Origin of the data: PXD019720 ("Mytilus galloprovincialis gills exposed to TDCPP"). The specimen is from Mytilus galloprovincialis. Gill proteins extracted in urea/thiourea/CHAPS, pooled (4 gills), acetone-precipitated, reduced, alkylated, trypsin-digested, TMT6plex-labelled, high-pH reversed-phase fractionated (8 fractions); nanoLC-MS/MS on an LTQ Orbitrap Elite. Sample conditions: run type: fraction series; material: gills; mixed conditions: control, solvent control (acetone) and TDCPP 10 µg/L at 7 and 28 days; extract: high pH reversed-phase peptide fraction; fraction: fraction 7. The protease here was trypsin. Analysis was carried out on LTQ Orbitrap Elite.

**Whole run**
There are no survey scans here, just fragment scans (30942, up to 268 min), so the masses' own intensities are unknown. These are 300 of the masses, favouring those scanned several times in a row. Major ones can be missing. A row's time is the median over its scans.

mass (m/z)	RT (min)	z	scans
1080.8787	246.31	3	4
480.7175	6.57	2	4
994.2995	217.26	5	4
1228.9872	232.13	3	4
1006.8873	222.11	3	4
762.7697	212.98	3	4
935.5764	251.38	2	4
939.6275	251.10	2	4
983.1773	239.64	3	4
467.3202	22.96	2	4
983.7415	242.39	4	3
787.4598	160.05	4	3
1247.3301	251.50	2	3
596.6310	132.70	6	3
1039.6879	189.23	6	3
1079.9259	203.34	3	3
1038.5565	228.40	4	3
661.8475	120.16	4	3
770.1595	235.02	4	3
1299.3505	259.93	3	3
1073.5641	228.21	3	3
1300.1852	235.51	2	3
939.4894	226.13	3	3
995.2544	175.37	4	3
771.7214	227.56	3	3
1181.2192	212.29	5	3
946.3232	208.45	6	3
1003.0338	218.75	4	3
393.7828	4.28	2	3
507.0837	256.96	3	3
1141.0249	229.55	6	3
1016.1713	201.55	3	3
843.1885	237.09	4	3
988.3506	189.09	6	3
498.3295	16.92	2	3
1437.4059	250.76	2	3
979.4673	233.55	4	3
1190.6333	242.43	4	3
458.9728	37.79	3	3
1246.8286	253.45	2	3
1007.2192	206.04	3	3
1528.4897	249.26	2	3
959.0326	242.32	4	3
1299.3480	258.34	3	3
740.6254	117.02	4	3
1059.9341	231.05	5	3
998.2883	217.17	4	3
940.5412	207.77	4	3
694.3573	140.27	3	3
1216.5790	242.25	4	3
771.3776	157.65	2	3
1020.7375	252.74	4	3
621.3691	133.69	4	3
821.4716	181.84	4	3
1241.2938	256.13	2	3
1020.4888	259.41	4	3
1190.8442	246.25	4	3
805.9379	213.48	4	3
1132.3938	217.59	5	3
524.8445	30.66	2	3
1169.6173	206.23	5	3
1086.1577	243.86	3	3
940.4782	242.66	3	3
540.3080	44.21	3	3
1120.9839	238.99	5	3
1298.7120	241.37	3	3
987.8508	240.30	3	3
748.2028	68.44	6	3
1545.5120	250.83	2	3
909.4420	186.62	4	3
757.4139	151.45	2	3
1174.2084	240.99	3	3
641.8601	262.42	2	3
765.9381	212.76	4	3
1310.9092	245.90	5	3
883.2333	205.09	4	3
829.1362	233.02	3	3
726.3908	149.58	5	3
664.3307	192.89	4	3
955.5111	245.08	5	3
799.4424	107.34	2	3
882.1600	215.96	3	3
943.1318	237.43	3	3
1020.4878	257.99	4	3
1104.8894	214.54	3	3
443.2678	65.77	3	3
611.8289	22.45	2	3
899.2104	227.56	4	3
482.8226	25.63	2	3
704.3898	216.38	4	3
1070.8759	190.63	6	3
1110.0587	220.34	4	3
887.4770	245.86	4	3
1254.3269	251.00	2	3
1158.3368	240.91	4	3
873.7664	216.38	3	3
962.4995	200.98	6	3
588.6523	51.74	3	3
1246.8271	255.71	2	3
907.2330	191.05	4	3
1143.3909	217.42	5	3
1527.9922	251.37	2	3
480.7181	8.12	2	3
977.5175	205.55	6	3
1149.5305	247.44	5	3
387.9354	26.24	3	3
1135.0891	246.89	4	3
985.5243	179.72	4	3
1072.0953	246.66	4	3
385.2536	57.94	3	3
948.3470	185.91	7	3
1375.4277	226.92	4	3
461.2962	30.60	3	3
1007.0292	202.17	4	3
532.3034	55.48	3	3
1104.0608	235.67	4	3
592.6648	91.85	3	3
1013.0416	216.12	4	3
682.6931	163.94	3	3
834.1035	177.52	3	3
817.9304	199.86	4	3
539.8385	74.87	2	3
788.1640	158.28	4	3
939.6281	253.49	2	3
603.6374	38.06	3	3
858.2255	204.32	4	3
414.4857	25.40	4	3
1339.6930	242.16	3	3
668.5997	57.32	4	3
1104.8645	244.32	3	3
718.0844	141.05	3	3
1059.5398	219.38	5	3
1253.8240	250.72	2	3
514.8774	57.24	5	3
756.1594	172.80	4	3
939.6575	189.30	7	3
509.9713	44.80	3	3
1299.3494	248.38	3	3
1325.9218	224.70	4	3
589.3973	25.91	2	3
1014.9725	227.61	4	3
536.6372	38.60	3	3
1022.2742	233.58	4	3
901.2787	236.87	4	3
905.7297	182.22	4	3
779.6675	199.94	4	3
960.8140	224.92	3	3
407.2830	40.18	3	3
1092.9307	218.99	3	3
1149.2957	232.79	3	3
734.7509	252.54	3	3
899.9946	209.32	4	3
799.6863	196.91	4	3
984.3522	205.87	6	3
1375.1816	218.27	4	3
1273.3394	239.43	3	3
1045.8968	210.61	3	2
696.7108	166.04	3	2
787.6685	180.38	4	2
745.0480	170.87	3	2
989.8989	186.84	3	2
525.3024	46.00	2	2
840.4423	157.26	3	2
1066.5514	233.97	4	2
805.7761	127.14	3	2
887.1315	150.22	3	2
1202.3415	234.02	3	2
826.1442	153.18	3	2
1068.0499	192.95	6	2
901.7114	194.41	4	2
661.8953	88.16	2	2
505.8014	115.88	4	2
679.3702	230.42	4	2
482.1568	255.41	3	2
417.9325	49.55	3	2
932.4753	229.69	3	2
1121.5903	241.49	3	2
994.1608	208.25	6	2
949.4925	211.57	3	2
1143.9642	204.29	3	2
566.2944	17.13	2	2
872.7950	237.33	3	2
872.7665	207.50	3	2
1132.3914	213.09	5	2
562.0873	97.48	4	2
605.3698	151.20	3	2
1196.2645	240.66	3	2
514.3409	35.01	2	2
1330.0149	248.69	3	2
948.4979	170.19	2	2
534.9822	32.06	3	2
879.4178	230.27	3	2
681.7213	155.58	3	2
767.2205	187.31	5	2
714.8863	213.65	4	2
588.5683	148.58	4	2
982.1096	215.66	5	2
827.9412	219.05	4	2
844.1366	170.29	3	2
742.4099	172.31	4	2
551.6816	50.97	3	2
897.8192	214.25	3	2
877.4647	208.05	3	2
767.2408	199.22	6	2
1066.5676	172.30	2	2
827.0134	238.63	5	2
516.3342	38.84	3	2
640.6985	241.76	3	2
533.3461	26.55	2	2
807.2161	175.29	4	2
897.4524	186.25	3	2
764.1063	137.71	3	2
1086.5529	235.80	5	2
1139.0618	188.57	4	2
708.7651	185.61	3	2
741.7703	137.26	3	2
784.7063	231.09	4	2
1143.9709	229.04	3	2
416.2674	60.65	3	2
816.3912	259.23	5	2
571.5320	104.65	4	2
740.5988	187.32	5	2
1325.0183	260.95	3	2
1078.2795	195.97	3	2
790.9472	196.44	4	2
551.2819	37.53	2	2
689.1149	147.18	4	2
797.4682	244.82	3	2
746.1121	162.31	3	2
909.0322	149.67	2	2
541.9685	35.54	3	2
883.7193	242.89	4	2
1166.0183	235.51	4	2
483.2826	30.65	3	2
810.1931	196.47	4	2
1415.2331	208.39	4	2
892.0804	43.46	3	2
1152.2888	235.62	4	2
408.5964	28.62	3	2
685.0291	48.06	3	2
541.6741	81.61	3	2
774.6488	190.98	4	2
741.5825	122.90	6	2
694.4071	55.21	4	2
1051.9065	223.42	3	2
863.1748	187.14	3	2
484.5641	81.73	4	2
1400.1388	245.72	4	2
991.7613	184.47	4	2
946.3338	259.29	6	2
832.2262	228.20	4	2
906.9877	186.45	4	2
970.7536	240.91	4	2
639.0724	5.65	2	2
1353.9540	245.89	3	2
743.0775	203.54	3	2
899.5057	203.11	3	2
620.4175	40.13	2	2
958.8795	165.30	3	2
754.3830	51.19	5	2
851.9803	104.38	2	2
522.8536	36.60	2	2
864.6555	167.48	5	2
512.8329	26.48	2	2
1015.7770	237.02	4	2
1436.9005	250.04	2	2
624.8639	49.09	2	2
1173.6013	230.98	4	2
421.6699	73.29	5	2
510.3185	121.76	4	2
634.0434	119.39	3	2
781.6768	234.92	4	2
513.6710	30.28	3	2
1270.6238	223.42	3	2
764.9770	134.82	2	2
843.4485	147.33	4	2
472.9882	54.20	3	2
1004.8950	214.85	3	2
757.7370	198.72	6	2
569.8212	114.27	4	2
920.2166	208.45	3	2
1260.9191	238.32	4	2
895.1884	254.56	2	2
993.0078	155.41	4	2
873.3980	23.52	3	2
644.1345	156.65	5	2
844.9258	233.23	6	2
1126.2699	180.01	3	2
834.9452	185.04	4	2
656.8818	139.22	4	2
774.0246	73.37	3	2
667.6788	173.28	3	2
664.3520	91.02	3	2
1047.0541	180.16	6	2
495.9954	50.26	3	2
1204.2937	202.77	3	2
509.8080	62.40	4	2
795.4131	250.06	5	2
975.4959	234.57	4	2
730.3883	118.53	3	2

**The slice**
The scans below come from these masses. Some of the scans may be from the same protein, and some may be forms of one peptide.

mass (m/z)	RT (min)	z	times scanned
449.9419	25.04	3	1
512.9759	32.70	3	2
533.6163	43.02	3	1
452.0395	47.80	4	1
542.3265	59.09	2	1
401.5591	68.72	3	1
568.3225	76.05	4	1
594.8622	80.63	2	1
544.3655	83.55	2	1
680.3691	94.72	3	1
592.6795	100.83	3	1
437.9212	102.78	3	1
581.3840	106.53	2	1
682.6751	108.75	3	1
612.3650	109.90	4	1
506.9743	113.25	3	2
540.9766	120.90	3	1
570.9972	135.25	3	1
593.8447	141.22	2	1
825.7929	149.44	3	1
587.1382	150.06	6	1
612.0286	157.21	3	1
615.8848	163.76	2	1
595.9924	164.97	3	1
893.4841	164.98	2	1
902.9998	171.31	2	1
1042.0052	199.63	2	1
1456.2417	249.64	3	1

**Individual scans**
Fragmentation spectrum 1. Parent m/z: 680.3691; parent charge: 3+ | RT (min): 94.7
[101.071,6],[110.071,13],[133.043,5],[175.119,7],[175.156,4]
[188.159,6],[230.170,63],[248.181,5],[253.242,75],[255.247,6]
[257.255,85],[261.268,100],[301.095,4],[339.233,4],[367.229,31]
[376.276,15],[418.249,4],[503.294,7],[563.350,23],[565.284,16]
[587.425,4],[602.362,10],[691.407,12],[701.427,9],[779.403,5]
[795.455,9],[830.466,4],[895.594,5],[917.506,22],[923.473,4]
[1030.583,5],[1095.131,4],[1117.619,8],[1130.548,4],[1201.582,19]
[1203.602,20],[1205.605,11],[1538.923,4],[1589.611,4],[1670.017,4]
Best match: [+229.1629]-HPVQC[+57.0215]ASLSEVVISQR, confident, 99%
Peak assignments:
- imm Q, 101.071
- imm H, 110.071
- imm C(cam), 133.043
- y(1), 175.119
- whole tag, 230.170
- a(1), 339.233
- b(1), 367.229
- y(4), 503.294
- b(3), 563.350
- y(5), 602.362
- b(4), 691.407
- y(6), 701.427
- y(14)-H2O++, 779.403
- y(7), 830.466
- y(8), 917.506
- y(9), 1030.583
- y(10), 1117.619

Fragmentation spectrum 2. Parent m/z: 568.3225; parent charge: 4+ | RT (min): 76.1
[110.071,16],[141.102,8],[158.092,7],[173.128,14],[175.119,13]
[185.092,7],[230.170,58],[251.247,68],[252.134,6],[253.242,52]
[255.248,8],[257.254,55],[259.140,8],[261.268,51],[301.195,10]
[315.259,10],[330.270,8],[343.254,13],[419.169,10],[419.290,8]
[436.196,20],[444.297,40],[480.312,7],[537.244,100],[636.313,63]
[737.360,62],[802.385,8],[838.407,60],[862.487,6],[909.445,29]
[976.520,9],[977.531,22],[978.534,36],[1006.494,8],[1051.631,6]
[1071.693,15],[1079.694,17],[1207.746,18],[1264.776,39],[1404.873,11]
Best match: [+229.1629]-LHK[+229.1629]LEQGPATTVTC[+57.0215]TR, confident, 99%
Peak assignments:
- imm H, 110.071
- y(1)-NH3, 158.092
- y(1), 175.119
- whole tag, 230.170
- y(2)-NH3, 259.140
- a(1), 315.259
- b(1), 343.254
- y(3)-NH3, 419.169
- b(3)++, 419.290
- y(3), 436.196
- b(2), 480.312
- y(4), 537.244
- y(5), 636.313
- y(6), 737.360
- y(7), 838.407
- y(8), 909.445
- y(9), 1006.494
- b(5), 1079.694
- b(6), 1207.746
- b(7), 1264.776

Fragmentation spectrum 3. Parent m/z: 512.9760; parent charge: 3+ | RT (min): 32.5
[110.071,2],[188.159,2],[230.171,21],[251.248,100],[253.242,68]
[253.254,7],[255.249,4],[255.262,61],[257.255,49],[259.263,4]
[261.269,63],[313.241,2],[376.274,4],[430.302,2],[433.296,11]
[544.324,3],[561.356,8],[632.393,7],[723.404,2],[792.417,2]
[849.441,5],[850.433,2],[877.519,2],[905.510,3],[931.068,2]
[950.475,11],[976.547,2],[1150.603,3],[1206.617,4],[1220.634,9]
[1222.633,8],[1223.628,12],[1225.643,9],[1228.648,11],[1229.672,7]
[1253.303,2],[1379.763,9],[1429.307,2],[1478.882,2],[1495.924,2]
Best match: [+229.1629]-K[+229.1629]TGC[+57.0215]AQGK[+229.1629], probable, 90%
Peak assignments:
- whole tag, 230.171
- y(1), 376.274
- y(2), 433.296
- y(3)-NH3, 544.324
- y(3), 561.356
- y(4), 632.393
- y(5), 792.417
- y(6), 849.441
- b(4), 905.510
- y(7), 950.475
- b(5), 976.547

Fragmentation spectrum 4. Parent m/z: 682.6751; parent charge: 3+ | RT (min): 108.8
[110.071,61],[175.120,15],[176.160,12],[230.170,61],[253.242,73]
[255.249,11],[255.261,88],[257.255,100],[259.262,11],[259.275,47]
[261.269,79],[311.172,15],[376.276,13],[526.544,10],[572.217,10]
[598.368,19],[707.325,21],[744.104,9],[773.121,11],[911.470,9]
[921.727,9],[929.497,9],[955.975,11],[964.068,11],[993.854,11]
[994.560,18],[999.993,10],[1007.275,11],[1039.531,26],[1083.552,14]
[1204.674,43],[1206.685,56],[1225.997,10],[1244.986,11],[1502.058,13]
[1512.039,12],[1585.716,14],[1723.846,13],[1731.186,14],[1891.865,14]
Best match: no reliable match

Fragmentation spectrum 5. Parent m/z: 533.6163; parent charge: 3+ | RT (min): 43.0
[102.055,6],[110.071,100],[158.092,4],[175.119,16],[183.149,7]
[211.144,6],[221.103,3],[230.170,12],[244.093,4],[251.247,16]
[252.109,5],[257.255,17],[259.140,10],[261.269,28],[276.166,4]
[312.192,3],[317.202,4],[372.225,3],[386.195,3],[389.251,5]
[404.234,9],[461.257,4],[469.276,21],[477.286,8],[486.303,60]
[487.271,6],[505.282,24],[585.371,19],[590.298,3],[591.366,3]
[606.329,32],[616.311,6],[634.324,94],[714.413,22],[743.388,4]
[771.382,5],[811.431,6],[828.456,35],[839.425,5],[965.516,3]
Best match: [+229.1629]-SSTEHNEVPLTR, confident, 99%
Peak assignments:
- imm E, 102.055
- imm H, 110.071
- y(1)-NH3, 158.092
- y(1), 175.119
- internal-PL-CO, 183.149
- internal-PL, 211.144
- whole tag, 230.170
- internal-NE, 244.093
- internal-HN, 252.109
- y(2)-NH3, 259.140
- y(2), 276.166
- internal-PLT, 312.192
- b(1), 317.202
- y(3)-NH3, 372.225
- b(5)++, 386.195
- y(3), 389.251
- b(2), 404.234
- y(4)-NH3, 469.276
- a(3), 477.286
- y(4), 486.303
- b(3)-H2O, 487.271
- b(3), 505.282
- y(5), 585.371
- a(4), 606.329
- b(4)-H2O, 616.311
- b(4), 634.324
- y(6), 714.413
- a(5), 743.388
- b(5), 771.382
- y(7)-NH3, 811.431
- y(7), 828.456
- y(8), 965.516

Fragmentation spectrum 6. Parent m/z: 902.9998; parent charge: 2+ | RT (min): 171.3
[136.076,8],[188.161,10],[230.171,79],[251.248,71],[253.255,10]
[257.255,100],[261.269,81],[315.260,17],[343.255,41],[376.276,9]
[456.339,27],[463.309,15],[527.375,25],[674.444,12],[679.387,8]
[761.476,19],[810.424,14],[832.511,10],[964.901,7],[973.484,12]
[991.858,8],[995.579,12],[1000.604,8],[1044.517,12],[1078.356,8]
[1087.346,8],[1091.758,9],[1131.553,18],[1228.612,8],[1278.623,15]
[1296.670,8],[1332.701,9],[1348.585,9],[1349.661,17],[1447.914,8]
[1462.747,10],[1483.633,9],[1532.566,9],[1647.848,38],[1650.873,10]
Best match: [+229.1629]-LIAFSAYMSESK[+229.1629], confident, 99%
Peak assignments:
- imm Y, 136.076
- whole tag, 230.171
- a(1), 315.260
- b(1), 343.255
- y(1), 376.276
- b(2), 456.339
- y(2), 463.309
- b(3), 527.375
- b(4), 674.444
- y(4), 679.387
- b(5), 761.476
- y(5), 810.424
- b(6), 832.511
- y(6), 973.484
- b(7), 995.579
- y(7), 1044.517
- y(8), 1131.553
- y(9), 1278.623
- y(10), 1349.661
- y(11), 1462.747

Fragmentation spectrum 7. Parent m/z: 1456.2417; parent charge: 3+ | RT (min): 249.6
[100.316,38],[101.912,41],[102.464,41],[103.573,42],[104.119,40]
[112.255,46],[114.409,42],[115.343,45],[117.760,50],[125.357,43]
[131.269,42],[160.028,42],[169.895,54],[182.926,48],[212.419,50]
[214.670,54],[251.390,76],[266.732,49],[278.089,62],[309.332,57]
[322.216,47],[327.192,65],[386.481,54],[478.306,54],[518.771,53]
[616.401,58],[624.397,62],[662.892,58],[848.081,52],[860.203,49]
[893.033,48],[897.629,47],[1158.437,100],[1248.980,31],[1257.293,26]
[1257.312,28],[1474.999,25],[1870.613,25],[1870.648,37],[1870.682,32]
Best match: no confident match

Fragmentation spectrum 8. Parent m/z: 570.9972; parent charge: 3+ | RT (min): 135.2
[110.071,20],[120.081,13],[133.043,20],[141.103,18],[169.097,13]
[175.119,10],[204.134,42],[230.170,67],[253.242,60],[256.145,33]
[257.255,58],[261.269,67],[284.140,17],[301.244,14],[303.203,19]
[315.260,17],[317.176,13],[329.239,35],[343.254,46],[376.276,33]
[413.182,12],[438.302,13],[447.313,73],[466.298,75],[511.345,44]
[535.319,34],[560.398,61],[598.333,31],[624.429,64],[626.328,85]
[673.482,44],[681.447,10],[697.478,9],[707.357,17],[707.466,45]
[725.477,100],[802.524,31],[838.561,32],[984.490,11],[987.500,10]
Best match: [+229.1629]-VHC[+57.0215]PWELLAK[+229.1629], confident, 99%
Peak assignments:
- imm H, 110.071
- imm C(cam), 133.043
- whole tag, 230.170
- a(1), 301.244
- b(1), 329.239
- y(1), 376.276
- internal-PWE, 413.182
- a(2), 438.302
- y(2), 447.313
- b(2), 466.298
- y(3), 560.398
- a(3), 598.333
- b(3), 626.328
- y(4), 673.482
- y(5), 802.524

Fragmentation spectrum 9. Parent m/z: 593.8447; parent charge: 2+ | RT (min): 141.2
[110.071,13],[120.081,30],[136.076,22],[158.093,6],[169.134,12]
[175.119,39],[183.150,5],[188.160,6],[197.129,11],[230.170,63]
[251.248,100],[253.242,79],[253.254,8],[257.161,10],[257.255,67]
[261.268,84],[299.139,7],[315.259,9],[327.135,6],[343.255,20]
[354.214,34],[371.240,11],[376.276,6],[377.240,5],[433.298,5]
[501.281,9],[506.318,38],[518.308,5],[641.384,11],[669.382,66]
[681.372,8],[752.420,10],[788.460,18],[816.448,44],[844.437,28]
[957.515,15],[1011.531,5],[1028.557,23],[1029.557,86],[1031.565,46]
Best match: [+229.1629]-LYYFPVR, confident, 99%
Peak assignments:
- imm F, 120.081
- imm Y, 136.076
- y(1)-NH3, 158.093
- y(1), 175.119
- whole tag, 230.170
- y(2)-NH3, 257.161
- a(1), 315.259
- b(1), 343.255
- y(3)-NH3, 354.214
- y(3), 371.240
- y(4)-NH3, 501.281
- b(2), 506.318
- y(4), 518.308
- a(3), 641.384
- b(3), 669.382
- y(5), 681.372
- a(4), 788.460
- b(4), 816.448
- y(6), 844.437

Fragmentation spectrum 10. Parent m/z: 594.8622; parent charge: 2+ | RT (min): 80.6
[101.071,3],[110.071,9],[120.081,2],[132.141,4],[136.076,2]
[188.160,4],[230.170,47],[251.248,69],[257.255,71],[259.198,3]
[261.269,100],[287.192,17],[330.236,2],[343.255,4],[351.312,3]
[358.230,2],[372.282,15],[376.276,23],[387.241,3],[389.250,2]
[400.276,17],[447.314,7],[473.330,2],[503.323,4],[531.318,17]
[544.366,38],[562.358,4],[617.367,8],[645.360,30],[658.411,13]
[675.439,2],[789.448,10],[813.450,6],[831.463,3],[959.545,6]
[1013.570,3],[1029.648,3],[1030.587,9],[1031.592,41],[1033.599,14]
Best match: [+229.1629]-GIMNPAK[+229.1629], confident, 99%
Peak assignments:
- whole tag, 230.170
- a(1), 259.198
- b(1), 287.192
- a(2), 372.282
- y(1), 376.276
- b(2), 400.276
- y(2), 447.314
- a(3), 503.323
- b(3), 531.318
- y(3), 544.366
- a(4), 617.367
- b(4), 645.360
- y(4), 658.411
- y(5), 789.448
- b(6), 813.450

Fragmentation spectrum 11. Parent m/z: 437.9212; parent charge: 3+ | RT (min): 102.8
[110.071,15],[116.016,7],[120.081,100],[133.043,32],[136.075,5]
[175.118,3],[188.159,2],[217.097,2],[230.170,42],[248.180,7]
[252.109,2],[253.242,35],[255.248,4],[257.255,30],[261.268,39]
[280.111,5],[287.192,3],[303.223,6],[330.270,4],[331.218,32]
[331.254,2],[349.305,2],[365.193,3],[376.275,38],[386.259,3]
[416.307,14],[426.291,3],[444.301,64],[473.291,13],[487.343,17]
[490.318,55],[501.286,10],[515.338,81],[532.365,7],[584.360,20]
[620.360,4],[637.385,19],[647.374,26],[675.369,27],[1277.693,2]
Best match: [+229.1629]-TLAC[+57.0215]FNK[+229.1629], confident, 99%
Peak assignments:
- imm F, 120.081
- imm C(cam), 133.043
- whole tag, 230.170
- a(1), 303.223
- b(1), 331.218
- y(1), 376.275
- a(2), 416.307
- b(2)-H2O, 426.291
- b(2), 444.301
- y(2)-NH3, 473.291
- a(3), 487.343
- y(2), 490.318
- b(3), 515.338
- y(3)-NH3, 620.360
- y(3), 637.385
- a(4), 647.374
- b(4), 675.369

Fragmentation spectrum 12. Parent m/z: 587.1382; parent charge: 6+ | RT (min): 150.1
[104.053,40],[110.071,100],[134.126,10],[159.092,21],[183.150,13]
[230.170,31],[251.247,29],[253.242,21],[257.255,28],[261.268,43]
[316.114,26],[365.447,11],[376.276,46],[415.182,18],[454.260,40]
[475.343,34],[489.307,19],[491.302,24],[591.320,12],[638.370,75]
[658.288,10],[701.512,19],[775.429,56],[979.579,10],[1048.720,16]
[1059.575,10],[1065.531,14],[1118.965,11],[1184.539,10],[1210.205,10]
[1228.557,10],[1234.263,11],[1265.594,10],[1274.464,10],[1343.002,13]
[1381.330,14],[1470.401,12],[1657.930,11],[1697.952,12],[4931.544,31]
Best match: [+229.1629]-SHHVAFSAELTHPIENMVADEVVHFDK[+229.1629], possible, 60%
Peak assignments:
- imm M, 104.053
- imm H, 110.071
- whole tag, 230.170
- internal-ADE, 316.114
- y(1), 376.276
- internal-VADE, 415.182
- b(2), 454.260
- y(2), 491.302
- b(3), 591.320
- y(3), 638.370
- y(4), 775.429

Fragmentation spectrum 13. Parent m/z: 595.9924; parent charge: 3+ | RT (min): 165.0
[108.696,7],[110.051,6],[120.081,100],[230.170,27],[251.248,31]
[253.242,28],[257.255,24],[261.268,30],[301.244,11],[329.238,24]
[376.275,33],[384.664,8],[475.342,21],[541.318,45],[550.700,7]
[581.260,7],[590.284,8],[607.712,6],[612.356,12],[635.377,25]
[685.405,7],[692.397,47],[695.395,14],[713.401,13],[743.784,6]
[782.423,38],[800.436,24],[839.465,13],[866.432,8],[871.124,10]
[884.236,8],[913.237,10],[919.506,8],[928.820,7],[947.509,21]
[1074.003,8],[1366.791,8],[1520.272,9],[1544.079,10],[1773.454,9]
Best match: [+229.1629]-VPDATSFFGC[+57.0215]VK[+229.1629], confident, 99%
Peak assignments:
- imm F, 120.081
- whole tag, 230.170
- a(1), 301.244
- b(1), 329.238
- y(1), 376.275
- y(2), 475.342
- b(3), 541.318
- b(4), 612.356
- y(3), 635.377
- a(5), 685.405
- y(4), 692.397
- b(5)-H2O, 695.395
- b(5), 713.401
- b(6)-H2O, 782.423
- b(6), 800.436
- y(5), 839.465
- a(7), 919.506
- b(7), 947.509

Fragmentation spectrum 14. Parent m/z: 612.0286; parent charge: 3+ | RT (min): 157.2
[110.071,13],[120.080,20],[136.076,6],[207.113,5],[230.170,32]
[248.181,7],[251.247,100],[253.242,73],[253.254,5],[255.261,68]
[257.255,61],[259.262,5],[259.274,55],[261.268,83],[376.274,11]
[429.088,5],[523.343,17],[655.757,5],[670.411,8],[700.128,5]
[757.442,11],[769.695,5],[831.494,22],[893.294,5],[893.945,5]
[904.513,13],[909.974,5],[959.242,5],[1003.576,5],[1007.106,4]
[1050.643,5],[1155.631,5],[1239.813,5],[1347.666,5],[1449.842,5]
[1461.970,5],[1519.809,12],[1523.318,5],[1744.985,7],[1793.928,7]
Best match: [+229.1629]-K[+229.1629]EDVFSFFK[+229.1629], probable, 90%
Peak assignments:
- imm F, 120.080
- whole tag, 230.170
- y(1), 376.274
- y(2), 523.343
- y(3), 670.411
- y(4), 757.442
- b(3), 831.494
- y(5), 904.513
- y(6), 1003.576

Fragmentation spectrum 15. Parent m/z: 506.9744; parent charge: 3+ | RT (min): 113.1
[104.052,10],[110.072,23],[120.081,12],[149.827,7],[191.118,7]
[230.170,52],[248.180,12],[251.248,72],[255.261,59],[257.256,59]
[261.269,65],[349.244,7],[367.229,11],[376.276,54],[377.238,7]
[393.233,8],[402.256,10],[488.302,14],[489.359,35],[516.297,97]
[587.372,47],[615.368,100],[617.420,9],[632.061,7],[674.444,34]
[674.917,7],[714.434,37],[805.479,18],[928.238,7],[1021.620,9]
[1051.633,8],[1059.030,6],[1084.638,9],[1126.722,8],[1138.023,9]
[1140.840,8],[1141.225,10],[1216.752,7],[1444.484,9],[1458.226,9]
Best match: [+229.1629]-ATNVVMGQLK[+229.1629], confident, 99%
Peak assignments:
- imm M, 104.052
- whole tag, 230.170
- y(1), 376.276
- b(2), 402.256
- a(3), 488.302
- y(2), 489.359
- b(3), 516.297
- a(4), 587.372
- b(4), 615.368
- y(3), 617.420
- y(4), 674.444
- b(5), 714.434
- y(5), 805.479

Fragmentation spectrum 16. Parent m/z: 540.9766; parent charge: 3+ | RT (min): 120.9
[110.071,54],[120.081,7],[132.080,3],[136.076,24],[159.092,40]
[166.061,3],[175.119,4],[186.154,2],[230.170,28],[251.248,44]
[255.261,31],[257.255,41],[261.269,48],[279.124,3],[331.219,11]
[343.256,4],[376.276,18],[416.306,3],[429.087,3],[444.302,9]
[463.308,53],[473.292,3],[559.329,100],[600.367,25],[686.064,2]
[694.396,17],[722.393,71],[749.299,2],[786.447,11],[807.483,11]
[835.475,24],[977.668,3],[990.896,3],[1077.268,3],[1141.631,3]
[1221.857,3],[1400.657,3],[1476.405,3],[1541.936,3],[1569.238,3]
Best match: [+229.1629]-TIDYIWHSK[+229.1629], confident, 99%
Peak assignments:
- imm H, 110.071
- imm Y, 136.076
- imm W, 159.092
- whole tag, 230.170
- b(1), 331.219
- y(1), 376.276
- a(2), 416.306
- b(2), 444.302
- y(2), 463.308
- b(3), 559.329
- y(3), 600.367
- a(4), 694.396
- b(4), 722.393
- y(4), 786.447
- a(5), 807.483
- b(5), 835.475

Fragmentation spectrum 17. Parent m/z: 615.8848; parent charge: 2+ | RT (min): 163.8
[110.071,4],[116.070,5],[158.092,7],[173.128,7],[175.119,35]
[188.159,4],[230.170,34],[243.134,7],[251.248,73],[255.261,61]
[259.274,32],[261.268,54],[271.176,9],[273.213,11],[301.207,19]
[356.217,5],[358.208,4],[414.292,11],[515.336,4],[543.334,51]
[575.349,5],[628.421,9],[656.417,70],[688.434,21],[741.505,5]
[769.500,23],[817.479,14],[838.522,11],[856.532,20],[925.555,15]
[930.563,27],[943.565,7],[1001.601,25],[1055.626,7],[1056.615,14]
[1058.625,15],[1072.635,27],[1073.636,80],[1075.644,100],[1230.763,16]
Best match: [+229.1629]-ALELLSSLR, confident, 99%
Peak assignments:
- y(1)-NH3, 158.092
- y(1), 175.119
- whole tag, 230.170
- y(2)-NH3, 271.176
- a(1), 273.213
- b(1), 301.207
- internal-LEL, 356.217
- y(3)-NH3, 358.208
- b(2), 414.292
- a(3), 515.336
- b(3), 543.334
- y(5), 575.349
- a(4), 628.421
- b(4), 656.417
- y(6), 688.434
- a(5), 741.505
- b(5), 769.500
- y(7), 817.479
- b(6)-H2O, 838.522
- b(6), 856.532
- b(7)-H2O, 925.555
- y(8), 930.563
- b(7), 943.565
- prec, 1230.763

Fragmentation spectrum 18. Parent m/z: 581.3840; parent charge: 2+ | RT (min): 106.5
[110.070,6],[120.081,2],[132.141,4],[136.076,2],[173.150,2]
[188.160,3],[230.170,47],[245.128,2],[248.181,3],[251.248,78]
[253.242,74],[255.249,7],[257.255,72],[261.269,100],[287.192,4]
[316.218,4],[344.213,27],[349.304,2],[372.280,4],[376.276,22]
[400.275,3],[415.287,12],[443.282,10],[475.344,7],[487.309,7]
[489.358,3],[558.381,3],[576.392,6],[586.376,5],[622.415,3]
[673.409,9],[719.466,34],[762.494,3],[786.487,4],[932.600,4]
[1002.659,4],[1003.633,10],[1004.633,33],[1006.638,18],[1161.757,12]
Best match: [+229.1629]-GLSVSIK[+229.1629], likely, 80%; alternatively [+229.1629]-GLSVSLK[+229.1629], unlikely, 5%
Leucine and isoleucine cannot be told apart here.
Peak assignments for the leading candidate:
- whole tag, 230.170
- b(1), 287.192
- a(2), 372.280
- y(1), 376.276
- b(2), 400.275
- b(3), 487.309
- y(2), 489.358
- y(3)-H2O, 558.381
- y(3), 576.392
- b(4), 586.376
- b(5), 673.409
- y(5), 762.494
- b(6), 786.487
- prec, 1161.757

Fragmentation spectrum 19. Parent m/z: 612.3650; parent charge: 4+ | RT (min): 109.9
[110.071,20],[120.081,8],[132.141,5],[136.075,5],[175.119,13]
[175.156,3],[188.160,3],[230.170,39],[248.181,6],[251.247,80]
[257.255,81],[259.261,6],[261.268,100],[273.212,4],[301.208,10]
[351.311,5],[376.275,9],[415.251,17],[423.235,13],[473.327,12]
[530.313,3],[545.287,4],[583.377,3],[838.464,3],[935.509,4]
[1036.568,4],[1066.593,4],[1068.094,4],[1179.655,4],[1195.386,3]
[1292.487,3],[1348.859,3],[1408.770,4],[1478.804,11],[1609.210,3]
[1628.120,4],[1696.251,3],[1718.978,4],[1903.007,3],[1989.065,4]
Best match: [+229.1629]-ANPVK[+229.1629]AEVNLGK[+229.1629]DFTR, probable, 90%
Peak assignments:
- imm F, 120.081
- y(1), 175.119
- whole tag, 230.170
- a(1), 273.212
- b(1), 301.208
- b(2), 415.251
- y(3), 423.235
- y(6)-NH3, 935.509
- y(11), 1478.804

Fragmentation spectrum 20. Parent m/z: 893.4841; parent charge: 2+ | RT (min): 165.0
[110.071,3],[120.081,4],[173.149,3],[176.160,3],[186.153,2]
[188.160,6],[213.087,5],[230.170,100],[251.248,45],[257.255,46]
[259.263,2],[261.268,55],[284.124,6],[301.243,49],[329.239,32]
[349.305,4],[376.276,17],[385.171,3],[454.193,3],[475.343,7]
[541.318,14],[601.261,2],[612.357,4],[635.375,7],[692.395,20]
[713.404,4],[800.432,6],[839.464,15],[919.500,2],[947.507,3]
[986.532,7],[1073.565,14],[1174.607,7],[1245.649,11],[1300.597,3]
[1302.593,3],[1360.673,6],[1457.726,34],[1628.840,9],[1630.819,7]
Same neutral mass as scan 13, at another charge and at about the same time. Shared peaks include that scan's b(5), b(6), b(7), y(1), y(2), y(3), y(4) and y(5).
Best match: [+229.1629]-VPDATSFFGC[+57.0215]VK[+229.1629], confident, 99%
Peak assignments:
- imm F, 120.081
- internal-PD, 213.087
- whole tag, 230.170
- internal-PDA, 284.124
- a(1), 301.243
- b(1), 329.239
- y(1), 376.276
- internal-PDAT, 385.171
- y(2), 475.343
- b(3), 541.318
- b(4), 612.357
- y(3), 635.375
- y(4), 692.395
- b(5), 713.404
- b(6), 800.432
- y(5), 839.464
- b(7), 947.507
- y(6), 986.532
- y(7), 1073.565
- y(8), 1174.607
- y(9), 1245.649
- y(10), 1360.673
- y(11), 1457.726

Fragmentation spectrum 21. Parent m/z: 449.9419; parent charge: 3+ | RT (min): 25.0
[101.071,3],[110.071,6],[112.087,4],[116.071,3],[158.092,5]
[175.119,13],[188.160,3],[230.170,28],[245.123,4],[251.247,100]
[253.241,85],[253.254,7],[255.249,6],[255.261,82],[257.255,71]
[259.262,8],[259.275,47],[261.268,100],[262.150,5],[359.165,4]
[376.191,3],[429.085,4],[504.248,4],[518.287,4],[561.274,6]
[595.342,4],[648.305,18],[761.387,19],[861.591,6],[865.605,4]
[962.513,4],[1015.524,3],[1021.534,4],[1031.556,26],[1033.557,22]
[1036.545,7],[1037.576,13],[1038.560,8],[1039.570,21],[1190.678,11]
Best match: [+229.1629]-K[+229.1629]ISGQNSR, probable, 90%
Peak assignments:
- imm Q, 101.071
- imm R-NH3, 112.087
- y(1)-NH3, 158.092
- y(1), 175.119
- whole tag, 230.170
- y(2)-NH3, 245.123
- y(2), 262.150
- y(3)-NH3, 359.165
- y(3), 376.191
- y(4), 504.248
- y(5), 561.274
- y(6), 648.305
- y(7), 761.387

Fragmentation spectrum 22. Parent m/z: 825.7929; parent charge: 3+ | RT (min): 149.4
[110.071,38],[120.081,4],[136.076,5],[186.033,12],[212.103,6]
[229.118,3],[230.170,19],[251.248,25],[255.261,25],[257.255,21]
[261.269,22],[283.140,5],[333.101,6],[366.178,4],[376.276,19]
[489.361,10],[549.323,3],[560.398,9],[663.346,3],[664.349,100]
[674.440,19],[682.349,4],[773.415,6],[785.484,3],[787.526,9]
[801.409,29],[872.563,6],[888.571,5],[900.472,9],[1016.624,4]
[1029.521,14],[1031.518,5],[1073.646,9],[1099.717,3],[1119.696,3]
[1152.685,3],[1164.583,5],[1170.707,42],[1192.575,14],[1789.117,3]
Best match: [+229.1629]-TFADHVEYIPGGATLNAIK[+229.1629], confident, 99%
Peak assignments:
- imm H, 110.071
- imm F, 120.081
- imm Y, 136.076
- internal-PGG, 212.103
- internal-VE, 229.118
- whole tag, 230.170
- internal-PGGA, 283.140
- internal-HVE, 366.178
- y(1), 376.276
- y(2), 489.361
- b(3), 549.323
- y(3), 560.398
- b(4), 664.349
- y(4), 674.440
- a(5), 773.415
- y(5), 787.526
- b(5), 801.409
- y(6), 888.571
- b(6), 900.472
- y(8), 1016.624
- b(7), 1029.521
- y(9), 1073.646
- y(10)-H2O, 1152.685
- a(8), 1164.583
- y(10), 1170.707
- b(8), 1192.575

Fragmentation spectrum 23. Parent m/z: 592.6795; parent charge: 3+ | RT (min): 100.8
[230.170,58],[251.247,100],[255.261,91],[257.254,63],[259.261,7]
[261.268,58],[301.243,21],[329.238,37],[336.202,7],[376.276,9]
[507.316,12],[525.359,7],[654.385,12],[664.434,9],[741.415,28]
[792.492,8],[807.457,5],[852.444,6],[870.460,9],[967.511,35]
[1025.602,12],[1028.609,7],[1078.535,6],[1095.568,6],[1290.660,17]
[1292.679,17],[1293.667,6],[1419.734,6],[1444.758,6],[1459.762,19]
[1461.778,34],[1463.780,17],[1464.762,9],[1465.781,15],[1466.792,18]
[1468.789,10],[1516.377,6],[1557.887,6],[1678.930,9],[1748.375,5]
Best match: [+229.1629]-VPVRQPESFMK[+229.1629], confident, 99%
Peak assignments:
- whole tag, 230.170
- a(1), 301.243
- b(1), 329.238
- y(1), 376.276
- y(2), 507.316
- b(3), 525.359
- y(3), 654.385
- b(4)-NH3, 664.434
- y(4), 741.415
- b(5)-NH3, 792.492
- y(5)-H2O, 852.444
- y(5), 870.460
- y(6), 967.511
- y(7)-NH3, 1078.535
- y(7), 1095.568

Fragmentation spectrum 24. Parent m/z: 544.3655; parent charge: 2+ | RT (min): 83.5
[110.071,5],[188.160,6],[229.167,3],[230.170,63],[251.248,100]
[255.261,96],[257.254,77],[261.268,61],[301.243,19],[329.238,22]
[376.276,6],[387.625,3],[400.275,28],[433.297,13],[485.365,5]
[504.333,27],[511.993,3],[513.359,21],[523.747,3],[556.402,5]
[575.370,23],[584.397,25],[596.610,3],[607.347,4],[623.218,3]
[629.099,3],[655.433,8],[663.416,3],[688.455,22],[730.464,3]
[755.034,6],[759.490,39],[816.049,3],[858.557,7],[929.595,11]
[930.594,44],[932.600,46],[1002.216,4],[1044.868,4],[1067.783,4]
Best match: [+229.1629]-VALAAGK[+229.1629], confident, 99%
Peak assignments:
- whole tag, 230.170
- a(1), 301.243
- b(1), 329.238
- y(1), 376.276
- b(2), 400.275
- y(2), 433.297
- a(3), 485.365
- y(3), 504.333
- b(3), 513.359
- a(4), 556.402
- y(4), 575.370
- b(4), 584.397
- b(5), 655.433
- y(5), 688.455
- y(6), 759.490

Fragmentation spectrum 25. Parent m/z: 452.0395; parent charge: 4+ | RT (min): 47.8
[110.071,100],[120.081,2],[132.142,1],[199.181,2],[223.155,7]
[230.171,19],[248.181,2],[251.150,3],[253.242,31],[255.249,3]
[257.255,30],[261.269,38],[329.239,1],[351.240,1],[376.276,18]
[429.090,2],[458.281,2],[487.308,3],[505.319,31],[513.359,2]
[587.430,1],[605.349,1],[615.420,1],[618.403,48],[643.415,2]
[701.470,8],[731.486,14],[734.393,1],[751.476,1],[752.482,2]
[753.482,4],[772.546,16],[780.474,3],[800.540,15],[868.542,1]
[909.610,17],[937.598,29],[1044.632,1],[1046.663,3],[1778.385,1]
Best match: [+229.1629]-K[+229.1629]NVHHIIEK[+229.1629], confident, 99%
Peak assignments:
- imm H, 110.071
- internal-HI-CO, 223.155
- whole tag, 230.171
- internal-HI, 251.150
- b(2)++, 351.240
- y(1), 376.276
- y(2)-H2O, 487.308
- y(2), 505.319
- b(1), 587.430
- y(3), 618.403
- b(2), 701.470
- y(4), 731.486
- a(3), 772.546
- b(3), 800.540
- y(5), 868.542
- a(4), 909.610
- b(4), 937.598

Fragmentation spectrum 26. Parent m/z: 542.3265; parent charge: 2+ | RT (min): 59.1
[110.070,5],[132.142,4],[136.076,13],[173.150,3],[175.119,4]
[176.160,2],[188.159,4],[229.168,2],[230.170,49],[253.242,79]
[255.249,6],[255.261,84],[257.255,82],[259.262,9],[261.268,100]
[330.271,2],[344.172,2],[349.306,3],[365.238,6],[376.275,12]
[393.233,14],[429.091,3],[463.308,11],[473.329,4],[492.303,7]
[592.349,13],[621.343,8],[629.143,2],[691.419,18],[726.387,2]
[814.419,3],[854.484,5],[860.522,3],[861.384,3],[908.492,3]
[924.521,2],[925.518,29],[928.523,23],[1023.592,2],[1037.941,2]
Best match: no confident match

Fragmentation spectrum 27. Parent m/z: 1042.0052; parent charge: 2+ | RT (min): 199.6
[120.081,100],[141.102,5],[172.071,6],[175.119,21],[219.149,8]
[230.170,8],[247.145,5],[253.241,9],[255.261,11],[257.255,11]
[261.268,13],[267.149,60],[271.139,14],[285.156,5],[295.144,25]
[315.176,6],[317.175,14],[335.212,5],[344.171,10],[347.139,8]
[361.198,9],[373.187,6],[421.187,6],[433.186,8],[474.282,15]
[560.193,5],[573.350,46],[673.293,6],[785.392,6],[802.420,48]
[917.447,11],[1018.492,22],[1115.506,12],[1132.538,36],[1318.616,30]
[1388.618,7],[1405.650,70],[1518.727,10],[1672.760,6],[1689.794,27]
Best match: FFVGNLSWNTDNDVLWR, confident, 99%
Peak assignments:
- imm F, 120.081
- internal-GN, 172.071
- y(1), 175.119
- internal-FV-CO, 219.149
- internal-FV, 247.145
- a(2), 267.149
- internal-VGN, 271.139
- internal-GNL, 285.156
- b(2), 295.144
- y(2)-NH3, 344.171
- y(2), 361.198
- y(3), 474.282
- y(4), 573.350
- y(6)-NH3, 785.392
- y(6), 802.420
- y(7), 917.447
- y(8), 1018.492
- y(9)-NH3, 1115.506
- y(9), 1132.538
- y(10), 1318.616
- y(11)-NH3, 1388.618
- y(11), 1405.650
- y(12), 1518.727
- y(14)-NH3, 1672.760
- y(14), 1689.794

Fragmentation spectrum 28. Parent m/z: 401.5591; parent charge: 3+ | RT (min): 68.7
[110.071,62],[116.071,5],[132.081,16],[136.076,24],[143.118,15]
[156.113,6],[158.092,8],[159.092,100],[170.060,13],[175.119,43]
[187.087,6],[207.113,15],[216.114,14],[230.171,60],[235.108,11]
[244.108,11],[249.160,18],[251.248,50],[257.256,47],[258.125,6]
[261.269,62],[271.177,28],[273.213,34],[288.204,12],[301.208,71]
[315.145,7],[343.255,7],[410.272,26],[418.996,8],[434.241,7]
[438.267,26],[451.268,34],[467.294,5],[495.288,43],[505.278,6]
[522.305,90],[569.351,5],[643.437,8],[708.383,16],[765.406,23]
Best match: [+229.1629]-AHGWAYIR, confident, 99%
Peak assignments:
- imm H, 110.071
- imm Y, 136.076
- y(1)-NH3, 158.092
- imm W, 159.092
- y(1), 175.119
- internal-AY-CO, 207.113
- internal-GW-CO, 216.114
- whole tag, 230.171
- internal-AY, 235.108
- internal-GW, 244.108
- internal-WA, 258.125
- y(2)-NH3, 271.177
- a(1), 273.213
- y(2), 288.204
- b(1), 301.208
- internal-GWA, 315.145
- a(2), 410.272
- y(3)-NH3, 434.241
- b(2), 438.267
- y(3), 451.268
- a(3), 467.294
- b(3), 495.288
- y(4)-NH3, 505.278
- y(4), 522.305
- y(5), 708.383
- y(6), 765.406

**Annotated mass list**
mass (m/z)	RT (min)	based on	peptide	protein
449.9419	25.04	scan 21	[+229.1629]-K[+229.1629]ISGQNSR	Insulysin (A0A8B6FU65)
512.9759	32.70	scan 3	[+229.1629]-K[+229.1629]TGC[+57.0215]AQGK[+229.1629]	Pyruvate dehydrogenase E1 component subunit alpha (A0A8B6BVX9)
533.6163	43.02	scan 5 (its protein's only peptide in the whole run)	[+229.1629]-SSTEHNEVPLTR	Hint domain-containing protein (A0A8B6HLF2) (rests on one peptide)
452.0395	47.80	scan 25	[+229.1629]-K[+229.1629]NVHHIIEK[+229.1629]	C1q domain-containing protein (A0A8B6BRR3)
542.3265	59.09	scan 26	unlabelled	-
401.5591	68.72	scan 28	[+229.1629]-AHGWAYIR	Pyruvate dehydrogenase E1 component subunit alpha (A0A8B6BVX9)
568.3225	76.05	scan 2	[+229.1629]-LHK[+229.1629]LEQGPATTVTC[+57.0215]TR	Pyruvate dehydrogenase E1 component subunit alpha (A0A8B6BVX9)
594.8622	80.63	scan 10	[+229.1629]-GIMNPAK[+229.1629]	Probable D-lactate dehydrogenase, mitochondrial (A0A8B6G707)
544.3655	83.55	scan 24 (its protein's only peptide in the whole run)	[+229.1629]-VALAAGK[+229.1629]	NADH dehydrogenase [ubiquinone] 1 alpha subcomplex subunit 7 (A0A8B6FLR3) (rests on one peptide)
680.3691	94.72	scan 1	[+229.1629]-HPVQC[+57.0215]ASLSEVVISQR	Receptor ligand binding region domain-containing protein (A0A8B6HC44)
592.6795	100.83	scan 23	[+229.1629]-VPVRQPESFMK[+229.1629]	Enkurin
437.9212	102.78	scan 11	[+229.1629]-TLAC[+57.0215]FNK[+229.1629]	Prostaglandin-H2 D-isomerase / glutathione transferase (A0A8B6CQI6)
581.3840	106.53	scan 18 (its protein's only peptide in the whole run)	[+229.1629]-GLSVSIK[+229.1629] (I or L uncertain)	Mitochondria-eating protein (A0A8B6GVA2) (rests on one peptide)
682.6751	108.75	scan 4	unlabelled	-
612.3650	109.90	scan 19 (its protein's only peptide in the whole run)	[+229.1629]-ANPVK[+229.1629]AEVNLGK[+229.1629]DFTR	CD109 antigen (A0A8B6GYA0) (rests on one peptide)
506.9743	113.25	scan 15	[+229.1629]-ATNVVMGQLK[+229.1629]	Cilia- and flagella-associated protein 52 (A0A8B6F1U6)
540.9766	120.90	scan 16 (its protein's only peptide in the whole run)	[+229.1629]-TIDYIWHSK[+229.1629]	Nocturnin (A0A3R5Q134) (rests on one peptide)
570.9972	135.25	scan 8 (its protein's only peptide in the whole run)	[+229.1629]-VHC[+57.0215]PWELLAK[+229.1629]	Anoctamin (A0A8B6D6T7) (rests on one peptide)
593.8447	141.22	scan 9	[+229.1629]-LYYFPVR	Prostaglandin-H2 D-isomerase / glutathione transferase (A0A8B6CQI6)
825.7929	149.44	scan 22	[+229.1629]-TFADHVEYIPGGATLNAIK[+229.1629]	Adenosine kinase (A0A8B6EPD4)
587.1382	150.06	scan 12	[+229.1629]-SHHVAFSAELTHPIENMVADEVVHFDK[+229.1629] (uncertain)	C1q domain-containing protein (A0A8B6BRR3), if the peptide is right
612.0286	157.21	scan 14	[+229.1629]-K[+229.1629]EDVFSFFK[+229.1629]	Insulysin (A0A8B6FU65)
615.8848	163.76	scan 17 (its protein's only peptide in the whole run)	[+229.1629]-ALELLSSLR	Uncharacterized protein (A0A8B6DEU3) (rests on one peptide)
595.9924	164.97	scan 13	[+229.1629]-VPDATSFFGC[+57.0215]VK[+229.1629]	Adenosine kinase (A0A8B6EPD4)
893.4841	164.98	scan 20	[+229.1629]-VPDATSFFGC[+57.0215]VK[+229.1629]	Adenosine kinase (A0A8B6EPD4)
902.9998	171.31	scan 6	[+229.1629]-LIAFSAYMSESK[+229.1629]	C1q domain-containing protein (A0A8B6FXF1)
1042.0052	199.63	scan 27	FFVGNLSWNTDNDVLWR	RNA-binding protein Musashi (A0A8B6D2Y9)
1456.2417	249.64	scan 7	unlabelled	-

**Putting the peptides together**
- Scans 2, 3 and 28: 3 peptides of Pyruvate dehydrogenase E1 component subunit alpha (MGAL_10B090288, A0A8B6BVX9). These scans cover residues 38-53, 115-122 and 137-144 of its 384 residues.
- Scans 9 and 11: 2 peptides of Prostaglandin-H2 D-isomerase / glutathione transferase (MGAL_10B007051, A0A8B6CQI6). These scans cover residues 6-12 and 128-134 of its 204 residues.
- Scans 13, 20 and 22: 2 peptides of Adenosine kinase (MGAL_10B025993, A0A8B6EPD4). These scans cover residues 78-96 and 104-115 of its 368 residues.
- Scans 14 and 21: 2 peptides of Insulysin (MGAL_10B017303, A0A8B6FU65). These scans cover residues 251-258 and 285-293 of its 380 residues.